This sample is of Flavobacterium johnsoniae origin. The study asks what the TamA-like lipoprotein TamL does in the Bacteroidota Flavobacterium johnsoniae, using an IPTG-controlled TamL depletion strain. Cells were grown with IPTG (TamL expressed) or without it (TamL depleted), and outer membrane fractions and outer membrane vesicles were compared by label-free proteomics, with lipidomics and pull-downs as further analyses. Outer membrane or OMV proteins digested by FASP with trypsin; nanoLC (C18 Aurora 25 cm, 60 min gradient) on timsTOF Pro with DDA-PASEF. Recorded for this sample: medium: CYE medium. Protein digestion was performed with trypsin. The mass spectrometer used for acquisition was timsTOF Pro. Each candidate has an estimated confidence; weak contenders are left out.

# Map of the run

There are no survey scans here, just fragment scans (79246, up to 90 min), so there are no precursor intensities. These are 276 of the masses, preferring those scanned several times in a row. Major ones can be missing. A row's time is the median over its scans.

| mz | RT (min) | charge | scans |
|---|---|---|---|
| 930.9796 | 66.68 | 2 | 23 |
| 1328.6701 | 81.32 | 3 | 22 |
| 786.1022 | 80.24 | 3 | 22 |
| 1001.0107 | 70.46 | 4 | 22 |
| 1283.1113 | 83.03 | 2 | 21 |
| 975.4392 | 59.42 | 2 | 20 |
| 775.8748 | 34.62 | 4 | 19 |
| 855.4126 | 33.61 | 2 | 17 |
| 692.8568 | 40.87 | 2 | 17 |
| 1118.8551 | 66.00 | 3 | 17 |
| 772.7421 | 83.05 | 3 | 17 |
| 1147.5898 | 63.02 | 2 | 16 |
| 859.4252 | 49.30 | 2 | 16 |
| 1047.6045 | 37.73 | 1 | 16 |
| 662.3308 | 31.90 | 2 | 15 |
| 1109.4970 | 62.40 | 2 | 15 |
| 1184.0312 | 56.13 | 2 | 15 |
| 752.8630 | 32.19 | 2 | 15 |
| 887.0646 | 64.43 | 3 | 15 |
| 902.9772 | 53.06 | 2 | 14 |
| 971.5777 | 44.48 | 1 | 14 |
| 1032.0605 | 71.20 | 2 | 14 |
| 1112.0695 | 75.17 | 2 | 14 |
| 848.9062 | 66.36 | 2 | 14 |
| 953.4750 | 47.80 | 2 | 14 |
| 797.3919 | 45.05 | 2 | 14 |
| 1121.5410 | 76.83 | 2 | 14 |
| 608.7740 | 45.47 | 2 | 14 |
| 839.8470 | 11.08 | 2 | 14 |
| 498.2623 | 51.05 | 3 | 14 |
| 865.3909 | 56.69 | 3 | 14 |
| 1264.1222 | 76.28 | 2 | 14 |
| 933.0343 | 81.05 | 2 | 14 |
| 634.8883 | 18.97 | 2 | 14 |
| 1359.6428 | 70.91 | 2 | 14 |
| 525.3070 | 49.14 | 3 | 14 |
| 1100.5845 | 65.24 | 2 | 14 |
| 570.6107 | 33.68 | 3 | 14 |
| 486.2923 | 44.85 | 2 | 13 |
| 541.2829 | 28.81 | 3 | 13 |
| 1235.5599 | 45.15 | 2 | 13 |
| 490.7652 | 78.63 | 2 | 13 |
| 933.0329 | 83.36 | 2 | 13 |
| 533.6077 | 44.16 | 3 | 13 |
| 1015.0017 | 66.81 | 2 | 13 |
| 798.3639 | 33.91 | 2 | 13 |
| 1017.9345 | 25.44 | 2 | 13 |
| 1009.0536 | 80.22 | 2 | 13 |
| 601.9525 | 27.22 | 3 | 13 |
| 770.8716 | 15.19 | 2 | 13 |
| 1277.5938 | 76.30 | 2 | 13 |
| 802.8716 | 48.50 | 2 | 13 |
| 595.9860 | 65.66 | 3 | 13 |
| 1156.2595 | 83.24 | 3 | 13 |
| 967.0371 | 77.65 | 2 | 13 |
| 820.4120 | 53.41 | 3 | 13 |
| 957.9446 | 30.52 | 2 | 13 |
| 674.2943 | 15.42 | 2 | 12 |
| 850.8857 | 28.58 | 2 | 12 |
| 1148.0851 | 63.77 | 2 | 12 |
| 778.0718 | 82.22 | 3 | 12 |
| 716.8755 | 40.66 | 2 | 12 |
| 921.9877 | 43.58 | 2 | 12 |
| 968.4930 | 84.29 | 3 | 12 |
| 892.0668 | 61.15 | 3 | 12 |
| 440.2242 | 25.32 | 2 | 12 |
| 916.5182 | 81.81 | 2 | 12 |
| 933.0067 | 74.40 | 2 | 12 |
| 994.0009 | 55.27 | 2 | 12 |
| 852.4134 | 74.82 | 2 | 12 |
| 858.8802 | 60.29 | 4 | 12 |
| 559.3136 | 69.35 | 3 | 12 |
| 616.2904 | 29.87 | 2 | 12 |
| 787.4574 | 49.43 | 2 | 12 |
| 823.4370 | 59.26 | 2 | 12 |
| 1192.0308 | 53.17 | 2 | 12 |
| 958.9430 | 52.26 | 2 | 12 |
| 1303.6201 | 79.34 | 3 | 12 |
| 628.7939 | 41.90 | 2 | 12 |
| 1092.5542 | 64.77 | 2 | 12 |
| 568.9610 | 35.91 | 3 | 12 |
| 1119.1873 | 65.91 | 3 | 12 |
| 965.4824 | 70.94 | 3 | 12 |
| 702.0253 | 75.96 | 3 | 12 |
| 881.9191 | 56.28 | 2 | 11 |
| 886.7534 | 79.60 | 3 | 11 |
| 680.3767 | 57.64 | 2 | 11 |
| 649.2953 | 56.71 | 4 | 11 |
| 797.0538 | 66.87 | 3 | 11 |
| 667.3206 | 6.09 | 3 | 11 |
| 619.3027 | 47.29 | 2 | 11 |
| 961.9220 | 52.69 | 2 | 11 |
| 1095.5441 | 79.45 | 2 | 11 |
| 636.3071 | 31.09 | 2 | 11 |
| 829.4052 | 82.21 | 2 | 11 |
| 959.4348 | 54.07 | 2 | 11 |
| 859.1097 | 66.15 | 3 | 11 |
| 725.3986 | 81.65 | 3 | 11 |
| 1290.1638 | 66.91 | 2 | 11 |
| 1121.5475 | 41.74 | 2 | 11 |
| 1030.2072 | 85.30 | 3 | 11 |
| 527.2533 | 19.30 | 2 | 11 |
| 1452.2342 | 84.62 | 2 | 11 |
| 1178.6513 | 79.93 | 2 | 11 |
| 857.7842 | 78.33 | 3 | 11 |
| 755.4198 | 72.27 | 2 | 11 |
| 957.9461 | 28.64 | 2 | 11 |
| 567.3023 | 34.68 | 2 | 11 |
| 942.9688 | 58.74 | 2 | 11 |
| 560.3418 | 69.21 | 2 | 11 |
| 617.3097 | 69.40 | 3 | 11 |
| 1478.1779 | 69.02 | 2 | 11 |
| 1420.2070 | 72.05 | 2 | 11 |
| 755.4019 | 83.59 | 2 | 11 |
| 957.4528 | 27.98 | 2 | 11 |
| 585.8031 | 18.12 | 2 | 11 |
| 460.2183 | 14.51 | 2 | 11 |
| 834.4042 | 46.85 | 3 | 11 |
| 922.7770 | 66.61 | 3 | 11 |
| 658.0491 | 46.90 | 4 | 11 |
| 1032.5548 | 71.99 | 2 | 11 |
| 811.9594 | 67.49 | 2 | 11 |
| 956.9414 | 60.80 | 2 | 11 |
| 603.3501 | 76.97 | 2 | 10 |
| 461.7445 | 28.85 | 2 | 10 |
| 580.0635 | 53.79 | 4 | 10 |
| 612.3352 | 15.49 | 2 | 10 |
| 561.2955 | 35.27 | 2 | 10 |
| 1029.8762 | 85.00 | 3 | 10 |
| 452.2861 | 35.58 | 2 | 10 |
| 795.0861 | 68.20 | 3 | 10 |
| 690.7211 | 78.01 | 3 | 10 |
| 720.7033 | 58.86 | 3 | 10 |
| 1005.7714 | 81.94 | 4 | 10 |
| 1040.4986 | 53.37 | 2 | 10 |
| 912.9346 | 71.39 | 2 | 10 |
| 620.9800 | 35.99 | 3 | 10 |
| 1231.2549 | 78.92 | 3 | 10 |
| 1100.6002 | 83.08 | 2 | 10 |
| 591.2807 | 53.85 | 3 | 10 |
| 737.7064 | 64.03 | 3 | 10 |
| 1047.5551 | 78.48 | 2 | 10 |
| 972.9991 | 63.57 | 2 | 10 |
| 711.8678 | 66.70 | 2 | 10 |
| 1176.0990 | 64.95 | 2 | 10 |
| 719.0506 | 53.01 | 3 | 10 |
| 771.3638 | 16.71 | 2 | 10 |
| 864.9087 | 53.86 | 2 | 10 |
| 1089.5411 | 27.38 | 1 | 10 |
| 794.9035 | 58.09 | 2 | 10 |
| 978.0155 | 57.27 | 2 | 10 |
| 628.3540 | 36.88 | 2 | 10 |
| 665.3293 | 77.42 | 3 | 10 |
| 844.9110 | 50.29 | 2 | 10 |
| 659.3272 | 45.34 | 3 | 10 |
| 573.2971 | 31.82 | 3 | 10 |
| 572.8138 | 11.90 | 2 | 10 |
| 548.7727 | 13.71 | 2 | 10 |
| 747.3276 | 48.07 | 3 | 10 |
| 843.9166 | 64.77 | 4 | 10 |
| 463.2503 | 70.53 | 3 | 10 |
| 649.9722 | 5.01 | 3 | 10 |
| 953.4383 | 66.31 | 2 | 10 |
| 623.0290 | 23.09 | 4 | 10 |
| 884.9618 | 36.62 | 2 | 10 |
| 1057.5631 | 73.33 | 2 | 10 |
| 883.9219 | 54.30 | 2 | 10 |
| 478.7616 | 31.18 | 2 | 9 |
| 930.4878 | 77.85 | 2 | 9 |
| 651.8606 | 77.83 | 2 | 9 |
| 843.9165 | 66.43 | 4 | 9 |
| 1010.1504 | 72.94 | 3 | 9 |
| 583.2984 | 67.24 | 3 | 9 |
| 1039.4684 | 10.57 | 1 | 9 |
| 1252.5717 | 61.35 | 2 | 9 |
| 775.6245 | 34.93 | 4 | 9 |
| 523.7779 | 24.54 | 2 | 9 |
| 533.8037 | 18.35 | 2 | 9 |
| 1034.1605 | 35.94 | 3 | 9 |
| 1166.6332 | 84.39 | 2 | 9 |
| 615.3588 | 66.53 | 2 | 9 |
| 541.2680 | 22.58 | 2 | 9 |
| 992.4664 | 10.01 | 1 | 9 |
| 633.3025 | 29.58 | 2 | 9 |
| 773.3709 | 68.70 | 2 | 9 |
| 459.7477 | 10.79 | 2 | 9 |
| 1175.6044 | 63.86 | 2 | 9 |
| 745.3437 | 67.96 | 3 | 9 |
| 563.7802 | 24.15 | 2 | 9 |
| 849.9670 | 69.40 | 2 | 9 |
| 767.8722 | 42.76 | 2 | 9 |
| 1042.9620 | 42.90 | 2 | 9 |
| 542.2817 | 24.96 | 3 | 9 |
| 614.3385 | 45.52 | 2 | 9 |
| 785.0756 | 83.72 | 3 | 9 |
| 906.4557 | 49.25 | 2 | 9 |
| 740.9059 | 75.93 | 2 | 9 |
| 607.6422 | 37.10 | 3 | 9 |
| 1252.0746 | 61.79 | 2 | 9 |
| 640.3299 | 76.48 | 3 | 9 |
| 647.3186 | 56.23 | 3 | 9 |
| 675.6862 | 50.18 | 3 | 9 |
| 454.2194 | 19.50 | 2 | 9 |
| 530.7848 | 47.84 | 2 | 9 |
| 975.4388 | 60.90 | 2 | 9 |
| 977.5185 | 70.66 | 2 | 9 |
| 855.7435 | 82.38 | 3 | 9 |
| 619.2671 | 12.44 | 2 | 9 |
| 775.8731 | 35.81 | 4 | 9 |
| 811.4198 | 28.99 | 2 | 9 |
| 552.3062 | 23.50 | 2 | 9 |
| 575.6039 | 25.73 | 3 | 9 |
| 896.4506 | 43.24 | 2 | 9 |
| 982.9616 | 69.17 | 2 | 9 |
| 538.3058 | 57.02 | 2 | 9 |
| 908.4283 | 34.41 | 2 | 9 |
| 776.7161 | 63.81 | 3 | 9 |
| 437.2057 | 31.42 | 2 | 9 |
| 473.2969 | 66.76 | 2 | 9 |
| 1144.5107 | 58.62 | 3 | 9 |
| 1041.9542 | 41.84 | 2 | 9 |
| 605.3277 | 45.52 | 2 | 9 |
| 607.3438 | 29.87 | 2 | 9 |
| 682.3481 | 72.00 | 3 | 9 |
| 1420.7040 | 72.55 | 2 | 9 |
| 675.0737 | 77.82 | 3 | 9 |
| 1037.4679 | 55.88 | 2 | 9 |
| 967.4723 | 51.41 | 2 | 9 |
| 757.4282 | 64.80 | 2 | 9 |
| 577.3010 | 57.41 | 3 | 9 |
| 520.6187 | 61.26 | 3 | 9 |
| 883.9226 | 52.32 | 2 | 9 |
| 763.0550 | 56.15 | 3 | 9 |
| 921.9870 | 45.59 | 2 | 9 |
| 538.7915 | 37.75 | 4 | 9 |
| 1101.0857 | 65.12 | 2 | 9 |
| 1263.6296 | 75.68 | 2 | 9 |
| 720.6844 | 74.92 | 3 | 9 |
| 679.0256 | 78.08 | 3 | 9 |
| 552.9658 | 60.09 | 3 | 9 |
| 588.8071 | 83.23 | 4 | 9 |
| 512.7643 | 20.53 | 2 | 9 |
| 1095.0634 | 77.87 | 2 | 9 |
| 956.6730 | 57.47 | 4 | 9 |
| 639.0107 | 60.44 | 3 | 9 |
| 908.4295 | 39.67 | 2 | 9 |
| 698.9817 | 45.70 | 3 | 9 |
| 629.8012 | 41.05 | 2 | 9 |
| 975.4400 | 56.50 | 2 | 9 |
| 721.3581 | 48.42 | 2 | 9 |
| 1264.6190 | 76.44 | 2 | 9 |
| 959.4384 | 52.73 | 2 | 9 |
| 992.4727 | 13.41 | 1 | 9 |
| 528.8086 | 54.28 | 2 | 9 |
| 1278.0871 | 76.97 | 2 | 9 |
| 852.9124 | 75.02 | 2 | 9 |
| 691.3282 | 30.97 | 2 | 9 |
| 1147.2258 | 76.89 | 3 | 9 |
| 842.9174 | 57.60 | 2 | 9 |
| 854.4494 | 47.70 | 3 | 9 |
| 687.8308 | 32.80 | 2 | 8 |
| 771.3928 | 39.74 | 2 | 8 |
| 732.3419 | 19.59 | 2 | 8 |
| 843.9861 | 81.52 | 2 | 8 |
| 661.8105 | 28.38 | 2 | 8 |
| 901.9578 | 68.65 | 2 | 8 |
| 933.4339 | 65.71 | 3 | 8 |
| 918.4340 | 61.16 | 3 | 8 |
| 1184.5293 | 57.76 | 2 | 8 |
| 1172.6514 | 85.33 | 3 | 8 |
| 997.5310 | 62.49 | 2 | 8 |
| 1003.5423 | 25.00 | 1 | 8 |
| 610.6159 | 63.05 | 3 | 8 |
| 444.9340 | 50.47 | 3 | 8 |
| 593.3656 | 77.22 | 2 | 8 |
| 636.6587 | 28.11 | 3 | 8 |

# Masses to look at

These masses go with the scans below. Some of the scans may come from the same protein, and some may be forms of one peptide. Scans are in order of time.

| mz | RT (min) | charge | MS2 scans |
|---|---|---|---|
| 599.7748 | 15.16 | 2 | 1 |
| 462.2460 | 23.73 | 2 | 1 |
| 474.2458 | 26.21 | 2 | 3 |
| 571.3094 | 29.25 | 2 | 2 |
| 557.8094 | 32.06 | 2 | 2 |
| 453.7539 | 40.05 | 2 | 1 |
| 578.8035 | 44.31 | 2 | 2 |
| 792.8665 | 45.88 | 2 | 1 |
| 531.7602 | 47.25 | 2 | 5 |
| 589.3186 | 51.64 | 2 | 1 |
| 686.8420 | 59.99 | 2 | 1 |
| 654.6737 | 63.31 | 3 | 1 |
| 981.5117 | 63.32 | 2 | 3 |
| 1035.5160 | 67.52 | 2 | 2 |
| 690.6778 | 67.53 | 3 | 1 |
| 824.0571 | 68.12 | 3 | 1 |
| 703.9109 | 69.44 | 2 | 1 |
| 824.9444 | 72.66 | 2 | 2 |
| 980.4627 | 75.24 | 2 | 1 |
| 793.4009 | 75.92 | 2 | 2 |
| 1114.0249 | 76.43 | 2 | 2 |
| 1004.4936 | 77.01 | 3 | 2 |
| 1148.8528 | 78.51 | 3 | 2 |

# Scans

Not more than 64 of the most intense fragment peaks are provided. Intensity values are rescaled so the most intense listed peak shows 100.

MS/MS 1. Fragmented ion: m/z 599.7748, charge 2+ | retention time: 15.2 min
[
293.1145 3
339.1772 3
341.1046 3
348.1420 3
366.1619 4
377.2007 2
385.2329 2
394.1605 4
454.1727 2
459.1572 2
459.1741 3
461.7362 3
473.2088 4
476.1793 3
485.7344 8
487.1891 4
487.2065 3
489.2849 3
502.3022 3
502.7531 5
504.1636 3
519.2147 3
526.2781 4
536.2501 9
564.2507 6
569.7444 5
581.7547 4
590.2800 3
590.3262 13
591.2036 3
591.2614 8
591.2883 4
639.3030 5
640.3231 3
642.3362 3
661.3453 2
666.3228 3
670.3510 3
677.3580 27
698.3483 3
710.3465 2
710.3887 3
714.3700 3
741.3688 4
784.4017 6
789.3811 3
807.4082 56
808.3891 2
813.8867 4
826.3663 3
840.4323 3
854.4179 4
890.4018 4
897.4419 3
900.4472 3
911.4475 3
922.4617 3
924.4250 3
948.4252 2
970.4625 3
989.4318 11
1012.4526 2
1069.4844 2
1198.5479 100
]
Assignment: EGDGYSTLNSR
Estimated probability: 0.90
Alternatives: none found
Explained peaks:
y6: 677.3580
y5: 590.3262
prec-NH3^2: 591.2614
y4: 489.2849
b5-H2O: 504.1636
y6^2: 339.1772
y8: 897.4419
b6-H2O: 591.2036
y7: 840.4323
b4-H2O: 341.1046
y10: 1069.4844
y9: 1012.4526

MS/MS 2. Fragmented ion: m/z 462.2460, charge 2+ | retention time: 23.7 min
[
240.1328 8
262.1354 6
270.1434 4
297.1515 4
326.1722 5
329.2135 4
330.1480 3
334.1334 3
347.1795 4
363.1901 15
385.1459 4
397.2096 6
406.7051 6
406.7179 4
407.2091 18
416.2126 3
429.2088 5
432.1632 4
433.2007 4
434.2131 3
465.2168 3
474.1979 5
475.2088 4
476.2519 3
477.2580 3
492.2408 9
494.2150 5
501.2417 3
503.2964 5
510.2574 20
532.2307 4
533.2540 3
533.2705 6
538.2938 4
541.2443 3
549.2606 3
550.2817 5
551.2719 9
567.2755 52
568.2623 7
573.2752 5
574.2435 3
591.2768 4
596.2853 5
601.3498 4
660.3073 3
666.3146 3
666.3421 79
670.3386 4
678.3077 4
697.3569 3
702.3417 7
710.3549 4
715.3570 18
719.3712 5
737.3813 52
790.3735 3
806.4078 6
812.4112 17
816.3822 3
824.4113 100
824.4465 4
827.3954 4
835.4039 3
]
Assignment: VSAVGFESK
Estimated probability: 0.99
Alternatives: none found
Explained peaks:
y8: 824.4113
y6: 666.3421
y5: 567.2755
y7: 737.3813
y4: 510.2574
y3: 363.1901
y4-H2O: 492.2408
b3-H2O: 240.1328
y8-H2O: 806.4078
y7-H2O: 719.3712
y5-H2O: 549.2606

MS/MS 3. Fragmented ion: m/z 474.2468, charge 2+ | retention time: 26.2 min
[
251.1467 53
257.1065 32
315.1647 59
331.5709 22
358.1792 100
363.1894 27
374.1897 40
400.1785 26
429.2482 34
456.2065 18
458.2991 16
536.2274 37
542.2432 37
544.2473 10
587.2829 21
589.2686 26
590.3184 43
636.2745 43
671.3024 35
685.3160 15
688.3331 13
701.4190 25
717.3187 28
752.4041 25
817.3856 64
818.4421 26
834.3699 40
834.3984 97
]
Assignment: unknown

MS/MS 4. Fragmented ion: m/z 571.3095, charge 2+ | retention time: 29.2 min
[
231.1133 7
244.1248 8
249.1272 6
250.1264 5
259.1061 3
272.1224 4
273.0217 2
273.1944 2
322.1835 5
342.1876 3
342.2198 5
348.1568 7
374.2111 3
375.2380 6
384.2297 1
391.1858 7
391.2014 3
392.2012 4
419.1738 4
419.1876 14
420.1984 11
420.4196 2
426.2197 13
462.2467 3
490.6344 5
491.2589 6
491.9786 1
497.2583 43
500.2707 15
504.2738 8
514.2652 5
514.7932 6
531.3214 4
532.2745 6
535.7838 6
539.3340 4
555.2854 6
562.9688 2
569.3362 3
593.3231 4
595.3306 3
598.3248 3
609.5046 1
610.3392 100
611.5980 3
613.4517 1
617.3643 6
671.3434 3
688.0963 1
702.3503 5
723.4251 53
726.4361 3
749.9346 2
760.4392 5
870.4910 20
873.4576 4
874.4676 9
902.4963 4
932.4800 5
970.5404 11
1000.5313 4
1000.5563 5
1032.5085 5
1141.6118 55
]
Assignment: AAEFIIAHNR
Estimated probability: 0.99
Alternatives: none found
Explained peaks:
y5: 610.3392
prec: 1141.6118
y6: 723.4251
y4: 497.2583
y7: 870.4910
y8^2: 500.2707
b4: 419.1876
y3: 426.2197
a3: 244.1248
internal-AEF: 348.1568
y8-H2O^2: 491.2589
y9^2: 535.7838
b5: 532.2745
internal-IAH: 322.1835
b5-H2O: 514.2652
b3: 272.1224

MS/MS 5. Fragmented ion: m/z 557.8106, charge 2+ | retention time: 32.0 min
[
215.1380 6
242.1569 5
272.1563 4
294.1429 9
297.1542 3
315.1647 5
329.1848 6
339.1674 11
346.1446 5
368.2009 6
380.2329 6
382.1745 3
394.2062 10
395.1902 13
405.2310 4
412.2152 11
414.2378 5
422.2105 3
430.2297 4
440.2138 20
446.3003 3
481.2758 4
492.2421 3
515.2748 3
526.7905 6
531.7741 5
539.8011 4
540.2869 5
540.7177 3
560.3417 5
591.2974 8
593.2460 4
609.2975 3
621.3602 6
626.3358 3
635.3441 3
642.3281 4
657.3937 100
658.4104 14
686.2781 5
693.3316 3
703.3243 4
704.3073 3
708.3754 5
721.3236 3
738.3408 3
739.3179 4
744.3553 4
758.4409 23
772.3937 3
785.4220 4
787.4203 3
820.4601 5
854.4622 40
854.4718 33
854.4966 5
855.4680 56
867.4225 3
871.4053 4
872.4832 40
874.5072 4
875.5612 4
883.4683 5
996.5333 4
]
Assignment: EINTPNSIVK
Estimated probability: 0.99
Alternatives: none found
Explained peaks:
y6: 657.3937
y8: 872.4832
y8-H2O: 854.4718
y7: 758.4409
b4-H2O: 440.2138
b3-H2O: 339.1674
a3: 329.1848
a2: 215.1380
internal-NSI: 315.1647
y5: 560.3417
internal-NSIV: 414.2378
internal-NSI-H2O: 297.1542
y4: 446.3003
b7-H2O: 738.3408

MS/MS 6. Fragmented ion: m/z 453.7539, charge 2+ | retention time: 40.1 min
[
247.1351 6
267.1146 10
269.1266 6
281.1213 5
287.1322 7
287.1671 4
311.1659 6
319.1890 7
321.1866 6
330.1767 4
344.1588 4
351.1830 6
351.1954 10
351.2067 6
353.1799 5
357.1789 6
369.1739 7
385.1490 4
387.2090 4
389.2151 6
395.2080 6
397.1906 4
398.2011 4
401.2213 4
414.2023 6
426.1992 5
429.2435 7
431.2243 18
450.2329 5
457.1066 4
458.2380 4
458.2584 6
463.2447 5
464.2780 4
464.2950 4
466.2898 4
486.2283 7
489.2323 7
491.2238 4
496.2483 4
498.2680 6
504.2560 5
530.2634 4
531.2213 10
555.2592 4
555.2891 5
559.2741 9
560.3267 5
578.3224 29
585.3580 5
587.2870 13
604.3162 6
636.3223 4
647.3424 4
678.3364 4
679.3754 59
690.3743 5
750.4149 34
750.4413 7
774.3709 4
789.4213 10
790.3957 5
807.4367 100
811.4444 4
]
Assignment: VGATNLFGK
Estimated probability: 0.99
Alternatives: none found
Explained peaks:
y8: 807.4367
y6: 679.3754
y7: 750.4149
y5: 578.3224
y8-H2O: 789.4213
y3: 351.2067
b4-H2O: 311.1659
b5-NH3: 426.1992
y8-NH3: 790.3957
internal-GATN: 344.1588
y4: 464.2950

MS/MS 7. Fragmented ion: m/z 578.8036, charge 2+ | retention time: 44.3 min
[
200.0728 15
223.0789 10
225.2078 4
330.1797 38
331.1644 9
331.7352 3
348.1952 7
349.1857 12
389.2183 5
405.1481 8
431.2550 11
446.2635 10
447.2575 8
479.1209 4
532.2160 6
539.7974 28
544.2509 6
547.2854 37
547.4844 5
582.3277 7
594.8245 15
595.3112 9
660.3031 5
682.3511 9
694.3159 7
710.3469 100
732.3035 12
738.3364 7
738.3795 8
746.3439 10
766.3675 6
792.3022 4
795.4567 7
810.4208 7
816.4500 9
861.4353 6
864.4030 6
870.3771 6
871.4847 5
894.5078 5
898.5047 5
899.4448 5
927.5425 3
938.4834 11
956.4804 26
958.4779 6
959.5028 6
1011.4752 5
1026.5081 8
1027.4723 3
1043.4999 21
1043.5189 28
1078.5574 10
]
Assignment: ISFVYSAGANK
Estimated probability: 0.99
Alternatives: none found
Explained peaks:
y7: 710.3469
b3-H2O: 330.1797
y6: 547.2854
y10: 1043.5189
y9: 956.4804
y9-H2O: 938.4834
b4: 447.2575
y10-NH3: 1026.5081
b3: 348.1952
y4: 389.2183

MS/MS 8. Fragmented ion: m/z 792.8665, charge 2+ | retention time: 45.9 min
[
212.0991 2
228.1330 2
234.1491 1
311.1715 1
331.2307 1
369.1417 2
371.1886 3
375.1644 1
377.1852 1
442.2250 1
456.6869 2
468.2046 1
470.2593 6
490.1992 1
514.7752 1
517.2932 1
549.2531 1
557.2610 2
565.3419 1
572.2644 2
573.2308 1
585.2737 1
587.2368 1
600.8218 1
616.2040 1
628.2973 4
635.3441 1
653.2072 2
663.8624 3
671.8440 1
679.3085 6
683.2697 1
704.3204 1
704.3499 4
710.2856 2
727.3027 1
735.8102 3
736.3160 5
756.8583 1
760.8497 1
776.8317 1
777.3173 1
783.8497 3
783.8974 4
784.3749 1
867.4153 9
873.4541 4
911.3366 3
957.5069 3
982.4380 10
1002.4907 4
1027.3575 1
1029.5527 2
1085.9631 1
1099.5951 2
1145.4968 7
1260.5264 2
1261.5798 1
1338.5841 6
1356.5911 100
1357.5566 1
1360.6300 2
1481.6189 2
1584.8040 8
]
Assignment: INPNYDYEEDLAK with an M+1 precursor
Estimated probability: 0.90
Alternatives: none found
Explained peaks:
y11: 1356.5911
y8: 982.4380
y7: 867.4153
y9: 1145.4968
y11-H2O: 1338.5841
y12^2 iso1: 736.3160
y6: 704.3499
prec-NH3^2: 783.8497
y12^2: 735.8102
b2: 228.1330
internal-PNY: 375.1644
y12-NH3^2: 727.3027
y3: 331.2307
b5-NH3: 585.2737

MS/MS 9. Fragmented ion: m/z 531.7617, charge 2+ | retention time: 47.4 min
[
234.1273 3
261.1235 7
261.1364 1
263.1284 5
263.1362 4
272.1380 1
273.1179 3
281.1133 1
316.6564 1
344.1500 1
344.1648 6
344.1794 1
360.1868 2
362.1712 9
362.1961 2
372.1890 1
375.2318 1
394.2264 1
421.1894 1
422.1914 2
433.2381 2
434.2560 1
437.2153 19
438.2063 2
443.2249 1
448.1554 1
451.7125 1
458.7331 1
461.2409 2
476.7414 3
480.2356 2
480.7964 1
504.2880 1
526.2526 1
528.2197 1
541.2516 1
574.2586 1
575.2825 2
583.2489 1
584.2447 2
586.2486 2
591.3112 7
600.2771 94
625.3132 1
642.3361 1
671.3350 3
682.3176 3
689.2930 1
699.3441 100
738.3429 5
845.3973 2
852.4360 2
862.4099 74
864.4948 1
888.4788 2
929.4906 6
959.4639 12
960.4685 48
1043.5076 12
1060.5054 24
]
Assignment: not identified
Several fragments fit a peptide of similar m/z: TPYVYFDR [z=2] - b3 362.1712, y3 437.2153, b4 461.2409, y4 600.2771, y5 699.3441, y6 862.4099, y7 959.4639

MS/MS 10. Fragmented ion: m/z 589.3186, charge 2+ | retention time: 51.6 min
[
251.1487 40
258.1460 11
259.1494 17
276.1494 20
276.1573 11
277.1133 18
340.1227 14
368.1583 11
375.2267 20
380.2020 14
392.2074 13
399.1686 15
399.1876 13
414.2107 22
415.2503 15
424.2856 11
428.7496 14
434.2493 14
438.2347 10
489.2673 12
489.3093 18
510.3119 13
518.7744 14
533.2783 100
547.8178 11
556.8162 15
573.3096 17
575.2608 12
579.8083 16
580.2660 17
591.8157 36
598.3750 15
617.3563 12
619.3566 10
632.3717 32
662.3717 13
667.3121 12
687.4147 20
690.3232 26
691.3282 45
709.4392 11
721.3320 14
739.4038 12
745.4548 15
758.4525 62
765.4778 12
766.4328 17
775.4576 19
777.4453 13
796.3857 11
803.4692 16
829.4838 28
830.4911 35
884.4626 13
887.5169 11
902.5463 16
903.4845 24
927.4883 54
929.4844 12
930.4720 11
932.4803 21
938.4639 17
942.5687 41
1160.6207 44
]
Assignment: IHYFELVEK
Estimated probability: 0.99
Alternatives: none found
Explained peaks:
y7: 927.4883
b2: 251.1487
b5: 690.3232
b3: 414.2107
y3: 375.2267
b7-H2O: 884.4626
y5: 617.3563
y2-H2O: 258.1460
y2: 276.1573

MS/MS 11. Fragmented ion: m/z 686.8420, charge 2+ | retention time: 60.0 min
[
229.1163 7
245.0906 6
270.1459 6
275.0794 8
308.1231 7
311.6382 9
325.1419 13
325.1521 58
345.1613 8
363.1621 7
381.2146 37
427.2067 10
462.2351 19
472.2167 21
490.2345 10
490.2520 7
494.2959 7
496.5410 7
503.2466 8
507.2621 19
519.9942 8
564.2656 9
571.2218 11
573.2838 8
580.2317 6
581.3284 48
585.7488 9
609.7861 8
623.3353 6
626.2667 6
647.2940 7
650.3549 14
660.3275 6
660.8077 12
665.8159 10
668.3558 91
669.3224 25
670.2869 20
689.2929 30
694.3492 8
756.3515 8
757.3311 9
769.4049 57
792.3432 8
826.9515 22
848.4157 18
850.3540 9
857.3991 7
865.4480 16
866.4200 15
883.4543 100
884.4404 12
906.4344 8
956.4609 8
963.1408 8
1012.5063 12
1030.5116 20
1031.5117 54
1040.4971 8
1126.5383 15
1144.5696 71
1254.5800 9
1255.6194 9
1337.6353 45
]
Assignment: EVNFNTSSISFK
Estimated probability: 0.99
Alternatives: none found
Explained peaks:
y8: 883.4543
y6: 668.3558
y10: 1144.5696
b3-H2O: 325.1521
y7: 769.4049
y5: 581.3284
y3: 381.2146
b4-H2O: 472.2167
y9: 1030.5116
a4: 462.2351
y8-H2O: 865.4480
y10-H2O: 1126.5383
y8-NH3: 866.4200
y6-H2O: 650.3549
y9-H2O: 1012.5063
b4: 490.2345
y10-NH3^2: 564.2656
b7: 792.3432
b2: 229.1163
internal-FNT: 363.1621
y4: 494.2959

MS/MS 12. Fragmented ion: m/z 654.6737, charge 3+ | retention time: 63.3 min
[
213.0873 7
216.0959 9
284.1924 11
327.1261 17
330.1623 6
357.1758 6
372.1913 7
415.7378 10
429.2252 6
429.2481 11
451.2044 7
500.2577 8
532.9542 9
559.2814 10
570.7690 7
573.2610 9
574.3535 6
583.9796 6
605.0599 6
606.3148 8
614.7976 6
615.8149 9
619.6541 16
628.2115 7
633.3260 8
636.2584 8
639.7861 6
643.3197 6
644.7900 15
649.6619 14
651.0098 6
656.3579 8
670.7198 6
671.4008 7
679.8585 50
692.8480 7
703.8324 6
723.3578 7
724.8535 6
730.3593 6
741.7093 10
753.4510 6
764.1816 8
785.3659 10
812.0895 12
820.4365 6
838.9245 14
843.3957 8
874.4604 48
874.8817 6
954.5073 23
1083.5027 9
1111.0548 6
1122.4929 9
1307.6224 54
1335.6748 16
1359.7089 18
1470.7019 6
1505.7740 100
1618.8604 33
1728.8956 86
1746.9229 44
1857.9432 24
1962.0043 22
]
Assignment: SQQLFLQYHNELNSLK
Estimated probability: 0.90
Alternatives: none found
Explained peaks:
y12: 1505.7740
y14-H2O: 1728.8956
y11^2: 679.8585
y14: 1746.9229
y13: 1618.8604
y15-NH3: 1857.9432
y8: 954.5073
prec: 1962.0043
b3-NH3: 327.1261
y9^2: 559.2814
b2: 216.0959
b14-NH3^2: 843.3957
y10-NH3^2: 614.7976
internal-NEL: 357.1758
y5: 574.3535

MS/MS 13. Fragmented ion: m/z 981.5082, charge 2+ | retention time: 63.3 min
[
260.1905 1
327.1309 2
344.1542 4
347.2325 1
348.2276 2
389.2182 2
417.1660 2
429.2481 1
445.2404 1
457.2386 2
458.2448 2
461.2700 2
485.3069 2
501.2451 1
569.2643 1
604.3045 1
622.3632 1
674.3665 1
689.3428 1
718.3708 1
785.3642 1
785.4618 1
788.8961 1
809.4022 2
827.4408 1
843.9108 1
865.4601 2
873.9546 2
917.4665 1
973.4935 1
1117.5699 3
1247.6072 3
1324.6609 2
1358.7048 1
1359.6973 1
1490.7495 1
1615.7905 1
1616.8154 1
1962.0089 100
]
Assignment: SQQLFLQYHNELNSLK
Estimated probability: 0.90
Alternatives: none found
Explained peaks:
prec: 1962.0089
b3: 344.1542
y9: 1117.5699
y14^2: 873.9546
b3-NH3: 327.1309
b4: 457.2386
y4: 461.2700
y14-NH3^2: 865.4601
b5: 604.3045
y11 iso1: 1359.6973
y11: 1358.7048
y3: 347.2325
b7-H2O: 827.4408
b13: 1615.7905

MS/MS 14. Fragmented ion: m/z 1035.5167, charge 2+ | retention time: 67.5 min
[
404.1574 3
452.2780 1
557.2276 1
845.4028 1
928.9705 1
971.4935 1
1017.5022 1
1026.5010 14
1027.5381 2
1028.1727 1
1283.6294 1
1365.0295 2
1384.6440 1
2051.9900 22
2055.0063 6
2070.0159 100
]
Assignment: QSGMLGLTGYSDLRDIESK
Estimated probability: 0.60
Alternatives: none found
Explained peaks:
prec: 2070.0159
prec-H2O^2: 1026.5010
b4: 404.1574
b9: 845.4028
y18^2: 971.4935

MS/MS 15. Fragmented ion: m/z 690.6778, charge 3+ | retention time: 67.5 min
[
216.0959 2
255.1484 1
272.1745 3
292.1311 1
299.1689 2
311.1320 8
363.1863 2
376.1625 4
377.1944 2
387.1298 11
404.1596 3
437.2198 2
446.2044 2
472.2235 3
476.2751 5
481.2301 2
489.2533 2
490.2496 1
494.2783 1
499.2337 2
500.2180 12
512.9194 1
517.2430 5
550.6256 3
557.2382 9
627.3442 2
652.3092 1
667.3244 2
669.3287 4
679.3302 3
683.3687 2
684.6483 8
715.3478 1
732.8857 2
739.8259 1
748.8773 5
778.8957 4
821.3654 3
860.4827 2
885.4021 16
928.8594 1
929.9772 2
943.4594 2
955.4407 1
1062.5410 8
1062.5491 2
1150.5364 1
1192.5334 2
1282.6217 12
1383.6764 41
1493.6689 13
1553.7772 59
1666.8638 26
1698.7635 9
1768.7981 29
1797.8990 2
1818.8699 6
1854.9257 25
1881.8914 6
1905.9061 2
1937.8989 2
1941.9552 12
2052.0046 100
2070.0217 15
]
Assignment: QSGMLGLTGYSDLRDIESK
Estimated probability: 0.99
Alternatives: none found
Explained peaks:
y14: 1553.7772
y12: 1383.6764
y15: 1666.8638
y17: 1854.9257
prec: 2070.0217
y18: 1941.9552
b5-NH3: 500.2180
y11: 1282.6217
b4-NH3: 387.1298
b6-NH3: 557.2382
y9: 1062.5410
b17-H2O: 1818.8699
y13^2: 748.8773
b5: 517.2430
y4: 476.2751
a4: 376.1625
b4: 404.1596
b2: 216.0959
b18-H2O: 1905.9061
b5-H2O: 499.2337
y16: 1797.8990
y3: 363.1863
y7: 860.4827
b12-H2O: 1192.5334

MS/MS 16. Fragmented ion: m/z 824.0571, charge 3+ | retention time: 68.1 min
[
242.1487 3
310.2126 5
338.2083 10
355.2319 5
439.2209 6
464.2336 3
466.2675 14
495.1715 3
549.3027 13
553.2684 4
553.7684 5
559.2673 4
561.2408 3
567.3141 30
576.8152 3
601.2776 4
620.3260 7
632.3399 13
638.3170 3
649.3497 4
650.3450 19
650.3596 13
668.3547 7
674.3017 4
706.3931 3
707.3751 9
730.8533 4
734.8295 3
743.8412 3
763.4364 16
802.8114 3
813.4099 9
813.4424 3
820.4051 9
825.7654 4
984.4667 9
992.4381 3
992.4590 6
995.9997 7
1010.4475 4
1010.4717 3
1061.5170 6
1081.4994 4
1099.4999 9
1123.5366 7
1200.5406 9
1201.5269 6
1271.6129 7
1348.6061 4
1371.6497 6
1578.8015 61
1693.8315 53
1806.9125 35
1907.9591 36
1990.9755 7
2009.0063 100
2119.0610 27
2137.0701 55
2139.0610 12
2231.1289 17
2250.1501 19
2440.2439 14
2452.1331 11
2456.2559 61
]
Assignment: KYVMDSQGTIFTDYDGPIEYK
Estimated probability: 0.90
Alternatives: none found
Explained peaks:
y5-NH3: 632.3399
y9: 1099.4999
y10: 1200.5406
y8: 984.4667
b10: 1123.5366
b12: 1371.6497
b9-H2O: 992.4590
y3: 439.2209
b10-NH3^2: 553.7684
y12^2: 730.8533
b10-H2O^2: 553.2684
y11^2: 674.3017
y5: 649.3497
y9-H2O: 1081.4994
b9: 1010.4717
b13^2: 743.8412
b13-H2O^2: 734.8295

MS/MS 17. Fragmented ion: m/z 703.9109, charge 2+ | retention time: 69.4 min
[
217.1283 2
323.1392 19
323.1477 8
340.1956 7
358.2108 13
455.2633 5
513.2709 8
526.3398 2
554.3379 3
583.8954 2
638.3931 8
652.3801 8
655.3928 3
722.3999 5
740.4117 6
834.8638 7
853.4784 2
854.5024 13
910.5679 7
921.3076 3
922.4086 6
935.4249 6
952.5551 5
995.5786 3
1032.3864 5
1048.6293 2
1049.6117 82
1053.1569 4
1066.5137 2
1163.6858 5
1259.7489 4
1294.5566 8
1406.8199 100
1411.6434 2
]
Assignment: FPIPVITGIGHQK
Estimated probability: 0.99
Alternatives: none found
Explained peaks:
prec: 1406.8199
y10: 1049.6117
b3: 358.2108
internal-GHQ: 323.1477
b3-H2O: 340.1956
y7: 740.4117
y9: 952.5551
y7-H2O: 722.3999
b4: 455.2633
y12: 1259.7489
b10: 995.5786
b5: 554.3379
y8: 853.4784
a5: 526.3398

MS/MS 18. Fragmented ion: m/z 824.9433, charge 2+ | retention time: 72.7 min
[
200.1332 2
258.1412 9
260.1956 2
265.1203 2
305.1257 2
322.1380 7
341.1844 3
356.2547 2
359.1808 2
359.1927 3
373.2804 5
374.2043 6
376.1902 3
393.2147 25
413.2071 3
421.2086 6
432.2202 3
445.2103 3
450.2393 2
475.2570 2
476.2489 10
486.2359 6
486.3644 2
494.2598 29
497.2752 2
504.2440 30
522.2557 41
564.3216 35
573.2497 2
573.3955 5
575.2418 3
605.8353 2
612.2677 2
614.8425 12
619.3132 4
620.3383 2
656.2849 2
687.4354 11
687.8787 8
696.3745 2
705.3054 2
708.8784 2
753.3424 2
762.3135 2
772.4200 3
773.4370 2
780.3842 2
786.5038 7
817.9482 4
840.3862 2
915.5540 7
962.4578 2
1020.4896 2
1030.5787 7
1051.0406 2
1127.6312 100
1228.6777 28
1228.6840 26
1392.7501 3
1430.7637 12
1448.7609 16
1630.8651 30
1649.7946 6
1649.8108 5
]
Assignment: SLGYTPDEVNSILLK
Estimated probability: 0.99
Alternatives: none found
Explained peaks:
y10: 1127.6312
b5: 522.2557
y10^2: 564.3216
b5-H2O: 504.2440
a5: 494.2598
y11: 1228.6777
a4: 393.2147
y13: 1448.7609
y13-H2O: 1430.7637
y11^2: 614.8425
y6: 687.4354
b3: 258.1412
y9: 1030.5787
y7: 786.5038
y8: 915.5540
internal-GYT: 322.1380
b4: 421.2086
y5: 573.3955
y3: 373.2804
b6: 619.3132
y14-H2O^2: 772.4200
y11-H2O^2: 605.8353
y12^2: 696.3745
y4: 486.3644
internal-YT: 265.1203
y2: 260.1956
y3-NH3: 356.2547

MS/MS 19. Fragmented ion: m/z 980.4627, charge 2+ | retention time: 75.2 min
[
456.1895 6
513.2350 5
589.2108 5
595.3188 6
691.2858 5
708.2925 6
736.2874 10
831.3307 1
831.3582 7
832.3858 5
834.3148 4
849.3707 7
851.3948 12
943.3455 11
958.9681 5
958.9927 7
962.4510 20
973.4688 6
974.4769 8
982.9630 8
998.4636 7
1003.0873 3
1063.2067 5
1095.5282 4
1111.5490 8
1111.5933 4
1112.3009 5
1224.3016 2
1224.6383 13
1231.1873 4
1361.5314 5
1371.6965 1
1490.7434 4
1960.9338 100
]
Assignment: GGGSQSDFLIFDNYNIGR
Estimated probability: 0.90
Alternatives: none found
Explained peaks:
b10: 962.4510
y10: 1224.6383
y7: 851.3948
b8: 736.2874
y9: 1111.5490
y8: 998.4636
b9: 849.3707
b9-H2O: 831.3582
a8: 708.2925
b7: 589.2108
y11: 1371.6965

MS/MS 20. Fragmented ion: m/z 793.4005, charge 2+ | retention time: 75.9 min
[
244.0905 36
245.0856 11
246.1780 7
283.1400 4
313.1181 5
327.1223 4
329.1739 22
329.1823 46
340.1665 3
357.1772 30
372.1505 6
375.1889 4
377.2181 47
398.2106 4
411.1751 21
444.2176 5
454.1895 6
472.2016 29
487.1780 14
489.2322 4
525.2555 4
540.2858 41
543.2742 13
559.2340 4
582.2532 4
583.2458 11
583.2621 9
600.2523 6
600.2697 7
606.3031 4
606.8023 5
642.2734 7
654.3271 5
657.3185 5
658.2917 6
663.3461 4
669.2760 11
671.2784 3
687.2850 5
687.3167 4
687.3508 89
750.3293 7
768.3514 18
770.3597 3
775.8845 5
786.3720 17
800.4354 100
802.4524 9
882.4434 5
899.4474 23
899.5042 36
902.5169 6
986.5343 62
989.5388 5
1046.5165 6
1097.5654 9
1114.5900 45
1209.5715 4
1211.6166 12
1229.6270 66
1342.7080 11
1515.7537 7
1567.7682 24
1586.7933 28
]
Assignment: AGDIDQSVIFYMVK
Estimated probability: 0.99
Alternatives: none found
Explained peaks:
y6: 800.4354
y5: 687.3508
y10: 1229.6270
y8: 986.5343
y3: 377.2181
a4: 329.1823
y9: 1114.5900
y4: 540.2858
y7: 899.5042
b3: 244.0905
b4: 357.1772
b5: 472.2016
b9: 899.4474
b8-H2O: 768.3514
b8: 786.3720
y10-H2O: 1211.6166
b6-NH3: 583.2458
y11: 1342.7080
b7-H2O: 669.2760
y9-NH3: 1097.5654
y2: 246.1780
b6: 600.2697
b10: 1046.5165
b5-H2O: 454.1895
b7: 687.2850
y10-NH3^2: 606.8023
b11: 1209.5715
y10-H2O^2: 606.3031
b6-H2O: 582.2532
y11-NH3^2: 663.3461

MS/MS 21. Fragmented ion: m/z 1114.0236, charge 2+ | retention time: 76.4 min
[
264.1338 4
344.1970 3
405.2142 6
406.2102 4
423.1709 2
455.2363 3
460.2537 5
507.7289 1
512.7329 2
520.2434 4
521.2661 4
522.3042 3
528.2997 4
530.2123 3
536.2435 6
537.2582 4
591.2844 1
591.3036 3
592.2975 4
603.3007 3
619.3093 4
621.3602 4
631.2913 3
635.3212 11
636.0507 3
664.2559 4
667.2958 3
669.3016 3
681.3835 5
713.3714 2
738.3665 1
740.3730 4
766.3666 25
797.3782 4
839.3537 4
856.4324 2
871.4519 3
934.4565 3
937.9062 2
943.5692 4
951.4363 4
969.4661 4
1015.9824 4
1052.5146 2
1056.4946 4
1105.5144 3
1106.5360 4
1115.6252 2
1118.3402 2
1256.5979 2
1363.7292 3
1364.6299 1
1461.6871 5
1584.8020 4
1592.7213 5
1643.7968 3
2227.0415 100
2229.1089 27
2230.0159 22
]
Assignment: YQLMVMPANEVIC(cam)SGMIDR
Estimated probability: 0.90
Alternatives: none found
Explained peaks:
prec: 2227.0415
b6: 766.3666
b5: 635.3212
b4: 536.2435
b3: 405.2142
y14: 1592.7213
y13: 1461.6871
y8: 951.4363
a2: 264.1338
b8: 934.4565
prec-NH3^2: 1105.5144
a6: 738.3665
y5: 591.2844
y12: 1364.6299

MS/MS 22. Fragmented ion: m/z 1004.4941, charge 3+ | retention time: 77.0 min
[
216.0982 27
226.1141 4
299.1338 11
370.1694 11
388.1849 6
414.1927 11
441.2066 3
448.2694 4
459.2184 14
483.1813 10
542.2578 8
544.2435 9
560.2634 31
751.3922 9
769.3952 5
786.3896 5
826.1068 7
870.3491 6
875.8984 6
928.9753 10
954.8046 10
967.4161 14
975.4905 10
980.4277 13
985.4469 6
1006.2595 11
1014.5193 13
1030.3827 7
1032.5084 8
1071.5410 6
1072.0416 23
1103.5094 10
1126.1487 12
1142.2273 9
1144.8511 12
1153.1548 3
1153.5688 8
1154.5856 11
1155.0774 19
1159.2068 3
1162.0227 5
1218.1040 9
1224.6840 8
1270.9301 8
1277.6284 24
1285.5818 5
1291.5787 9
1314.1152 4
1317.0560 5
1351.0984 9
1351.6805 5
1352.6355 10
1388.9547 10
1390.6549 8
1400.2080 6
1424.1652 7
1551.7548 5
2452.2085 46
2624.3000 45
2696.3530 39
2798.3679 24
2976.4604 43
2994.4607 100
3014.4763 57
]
Assignment: NTTAATFYDGLENLKEVNFNTSSISFK
Estimated probability: 0.90
Alternatives: none found
Explained peaks:
y21: 2452.2085
y23: 2624.3000
b6: 560.2634
b2: 216.0982
b9-H2O: 967.4161
b5: 459.2184
b4-H2O: 370.1694
b3-H2O: 299.1338
y16^2: 928.9753
y7-H2O: 751.3922
y21-NH3^2: 1218.1040
b6-H2O: 542.2578
b26-H2O^2: 1424.1652
b4: 388.1849
y19^2: 1071.5410
y7: 769.3952
b5-H2O: 441.2066

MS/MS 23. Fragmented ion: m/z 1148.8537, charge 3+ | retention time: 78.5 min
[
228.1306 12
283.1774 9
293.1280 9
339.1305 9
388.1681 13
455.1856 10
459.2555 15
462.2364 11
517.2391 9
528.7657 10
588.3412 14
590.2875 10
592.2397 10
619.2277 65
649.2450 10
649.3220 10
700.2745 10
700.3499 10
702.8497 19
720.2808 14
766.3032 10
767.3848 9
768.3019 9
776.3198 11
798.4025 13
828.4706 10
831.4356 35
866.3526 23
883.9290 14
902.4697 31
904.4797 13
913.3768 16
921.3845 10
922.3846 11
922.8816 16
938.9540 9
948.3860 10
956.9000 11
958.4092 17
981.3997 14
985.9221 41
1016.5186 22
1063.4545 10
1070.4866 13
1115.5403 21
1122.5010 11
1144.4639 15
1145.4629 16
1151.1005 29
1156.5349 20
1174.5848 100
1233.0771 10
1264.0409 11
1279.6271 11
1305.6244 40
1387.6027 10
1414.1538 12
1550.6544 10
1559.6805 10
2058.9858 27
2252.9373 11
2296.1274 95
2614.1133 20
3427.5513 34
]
Assignment: SDTEWFTNYATAYQYAGAVMGTNANESAAIAR
Estimated probability: 0.90
Alternatives: none found
Explained peaks:
y12: 1174.5848
b5: 619.2277
y13: 1305.6244
y8: 831.4356
y9: 902.4697
y10: 1016.5186
y22^2: 1115.5403
b24: 2614.1133
y14^2: 702.8497
b9 iso1: 1145.4629
b9: 1144.4639
y6: 588.3412
b8: 981.3997
y18^2: 883.9290
b20-H2O: 2252.9373
b6: 766.3032
y7-NH3: 700.3499
b12: 1387.6027
b13: 1550.6544
y19-H2O^2: 938.9540

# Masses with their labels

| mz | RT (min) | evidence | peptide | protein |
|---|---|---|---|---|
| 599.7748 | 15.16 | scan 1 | EGDGYSTLNSR | Exodeoxyribonuclease 7 large subunit (A5FDD2) |
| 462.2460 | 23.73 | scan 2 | VSAVGFESK | TonB-dependent receptor (A5FLQ6) |
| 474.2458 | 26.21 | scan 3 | unlabelled | - |
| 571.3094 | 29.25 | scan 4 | AAEFIIAHNR | Exodeoxyribonuclease 7 large subunit (A5FDD2) |
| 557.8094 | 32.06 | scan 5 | EINTPNSIVK | ackA |
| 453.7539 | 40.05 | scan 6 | VGATNLFGK | TonB-dependent receptor (A5FLQ6) |
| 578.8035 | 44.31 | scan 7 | ISFVYSAGANK | TonB-dependent receptor (A5FLQ6) |
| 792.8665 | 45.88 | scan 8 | INPNYDYEEDLAK with an M+1 precursor | DUF2723 domain-containing protein (A0A1M6RAS5) |
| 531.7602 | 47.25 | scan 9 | unlabelled | - |
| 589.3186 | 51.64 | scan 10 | IHYFELVEK | Exodeoxyribonuclease 7 large subunit (A5FDD2) |
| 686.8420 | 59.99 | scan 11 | EVNFNTSSISFK | TonB-dependent receptor (A5FLQ6) |
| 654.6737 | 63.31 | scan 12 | SQQLFLQYHNELNSLK | Exodeoxyribonuclease 7 large subunit (A5FDD2) |
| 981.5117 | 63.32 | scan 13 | SQQLFLQYHNELNSLK | Exodeoxyribonuclease 7 large subunit (A5FDD2) |
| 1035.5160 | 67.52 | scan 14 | QSGMLGLTGYSDLRDIESK (uncertain) | ackA, if the peptide is right |
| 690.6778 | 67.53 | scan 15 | QSGMLGLTGYSDLRDIESK | ackA |
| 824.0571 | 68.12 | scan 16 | KYVMDSQGTIFTDYDGPIEYK | TonB-dependent receptor (A5FLQ6) |
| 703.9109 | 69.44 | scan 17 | FPIPVITGIGHQK | Exodeoxyribonuclease 7 large subunit (A5FDD2) |
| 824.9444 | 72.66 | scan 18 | SLGYTPDEVNSILLK | ackA |
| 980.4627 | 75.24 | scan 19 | GGGSQSDFLIFDNYNIGR | Exodeoxyribonuclease 7 large subunit (A5FDD2) |
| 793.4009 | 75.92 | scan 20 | AGDIDQSVIFYMVK | ackA |
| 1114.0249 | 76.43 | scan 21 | YQLMVMPANEVIC(cam)SGMIDR | ackA |
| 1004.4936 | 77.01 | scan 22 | NTTAATFYDGLENLKEVNFNTSSISFK | TonB-dependent receptor (A5FLQ6) |
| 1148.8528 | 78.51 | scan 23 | SDTEWFTNYATAYQYAGAVMGTNANESAAIAR | TonB-dependent receptor (A5FLQ6) |

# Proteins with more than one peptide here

- Scans 1, 4, 10, 12, 13, 17 and 19: 6 peptides of Exodeoxyribonuclease 7 large subunit (Fjoh_3775, A5FDD2). These scans cover residues 46-54, 145-155, 232-249, 254-266, 285-294 and 311-326 of its 478 residues.
- Scans 2, 6, 7, 11, 16, 22 and 23: 7 peptides of TonB-dependent receptor (Fjoh_0821, A5FLQ6). These scans cover residues 69-77, 130-156, 428-459, 541-561, 600-610 and 898-906 of its 929 residues.
- Scans 5, 15, 18, 20 and 21: 5 peptides of Acetate kinase (ackA, A5FE24). These scans cover residues 15-33, 238-285 and 363-372 of its 394 residues. Scan 14 may belong here too.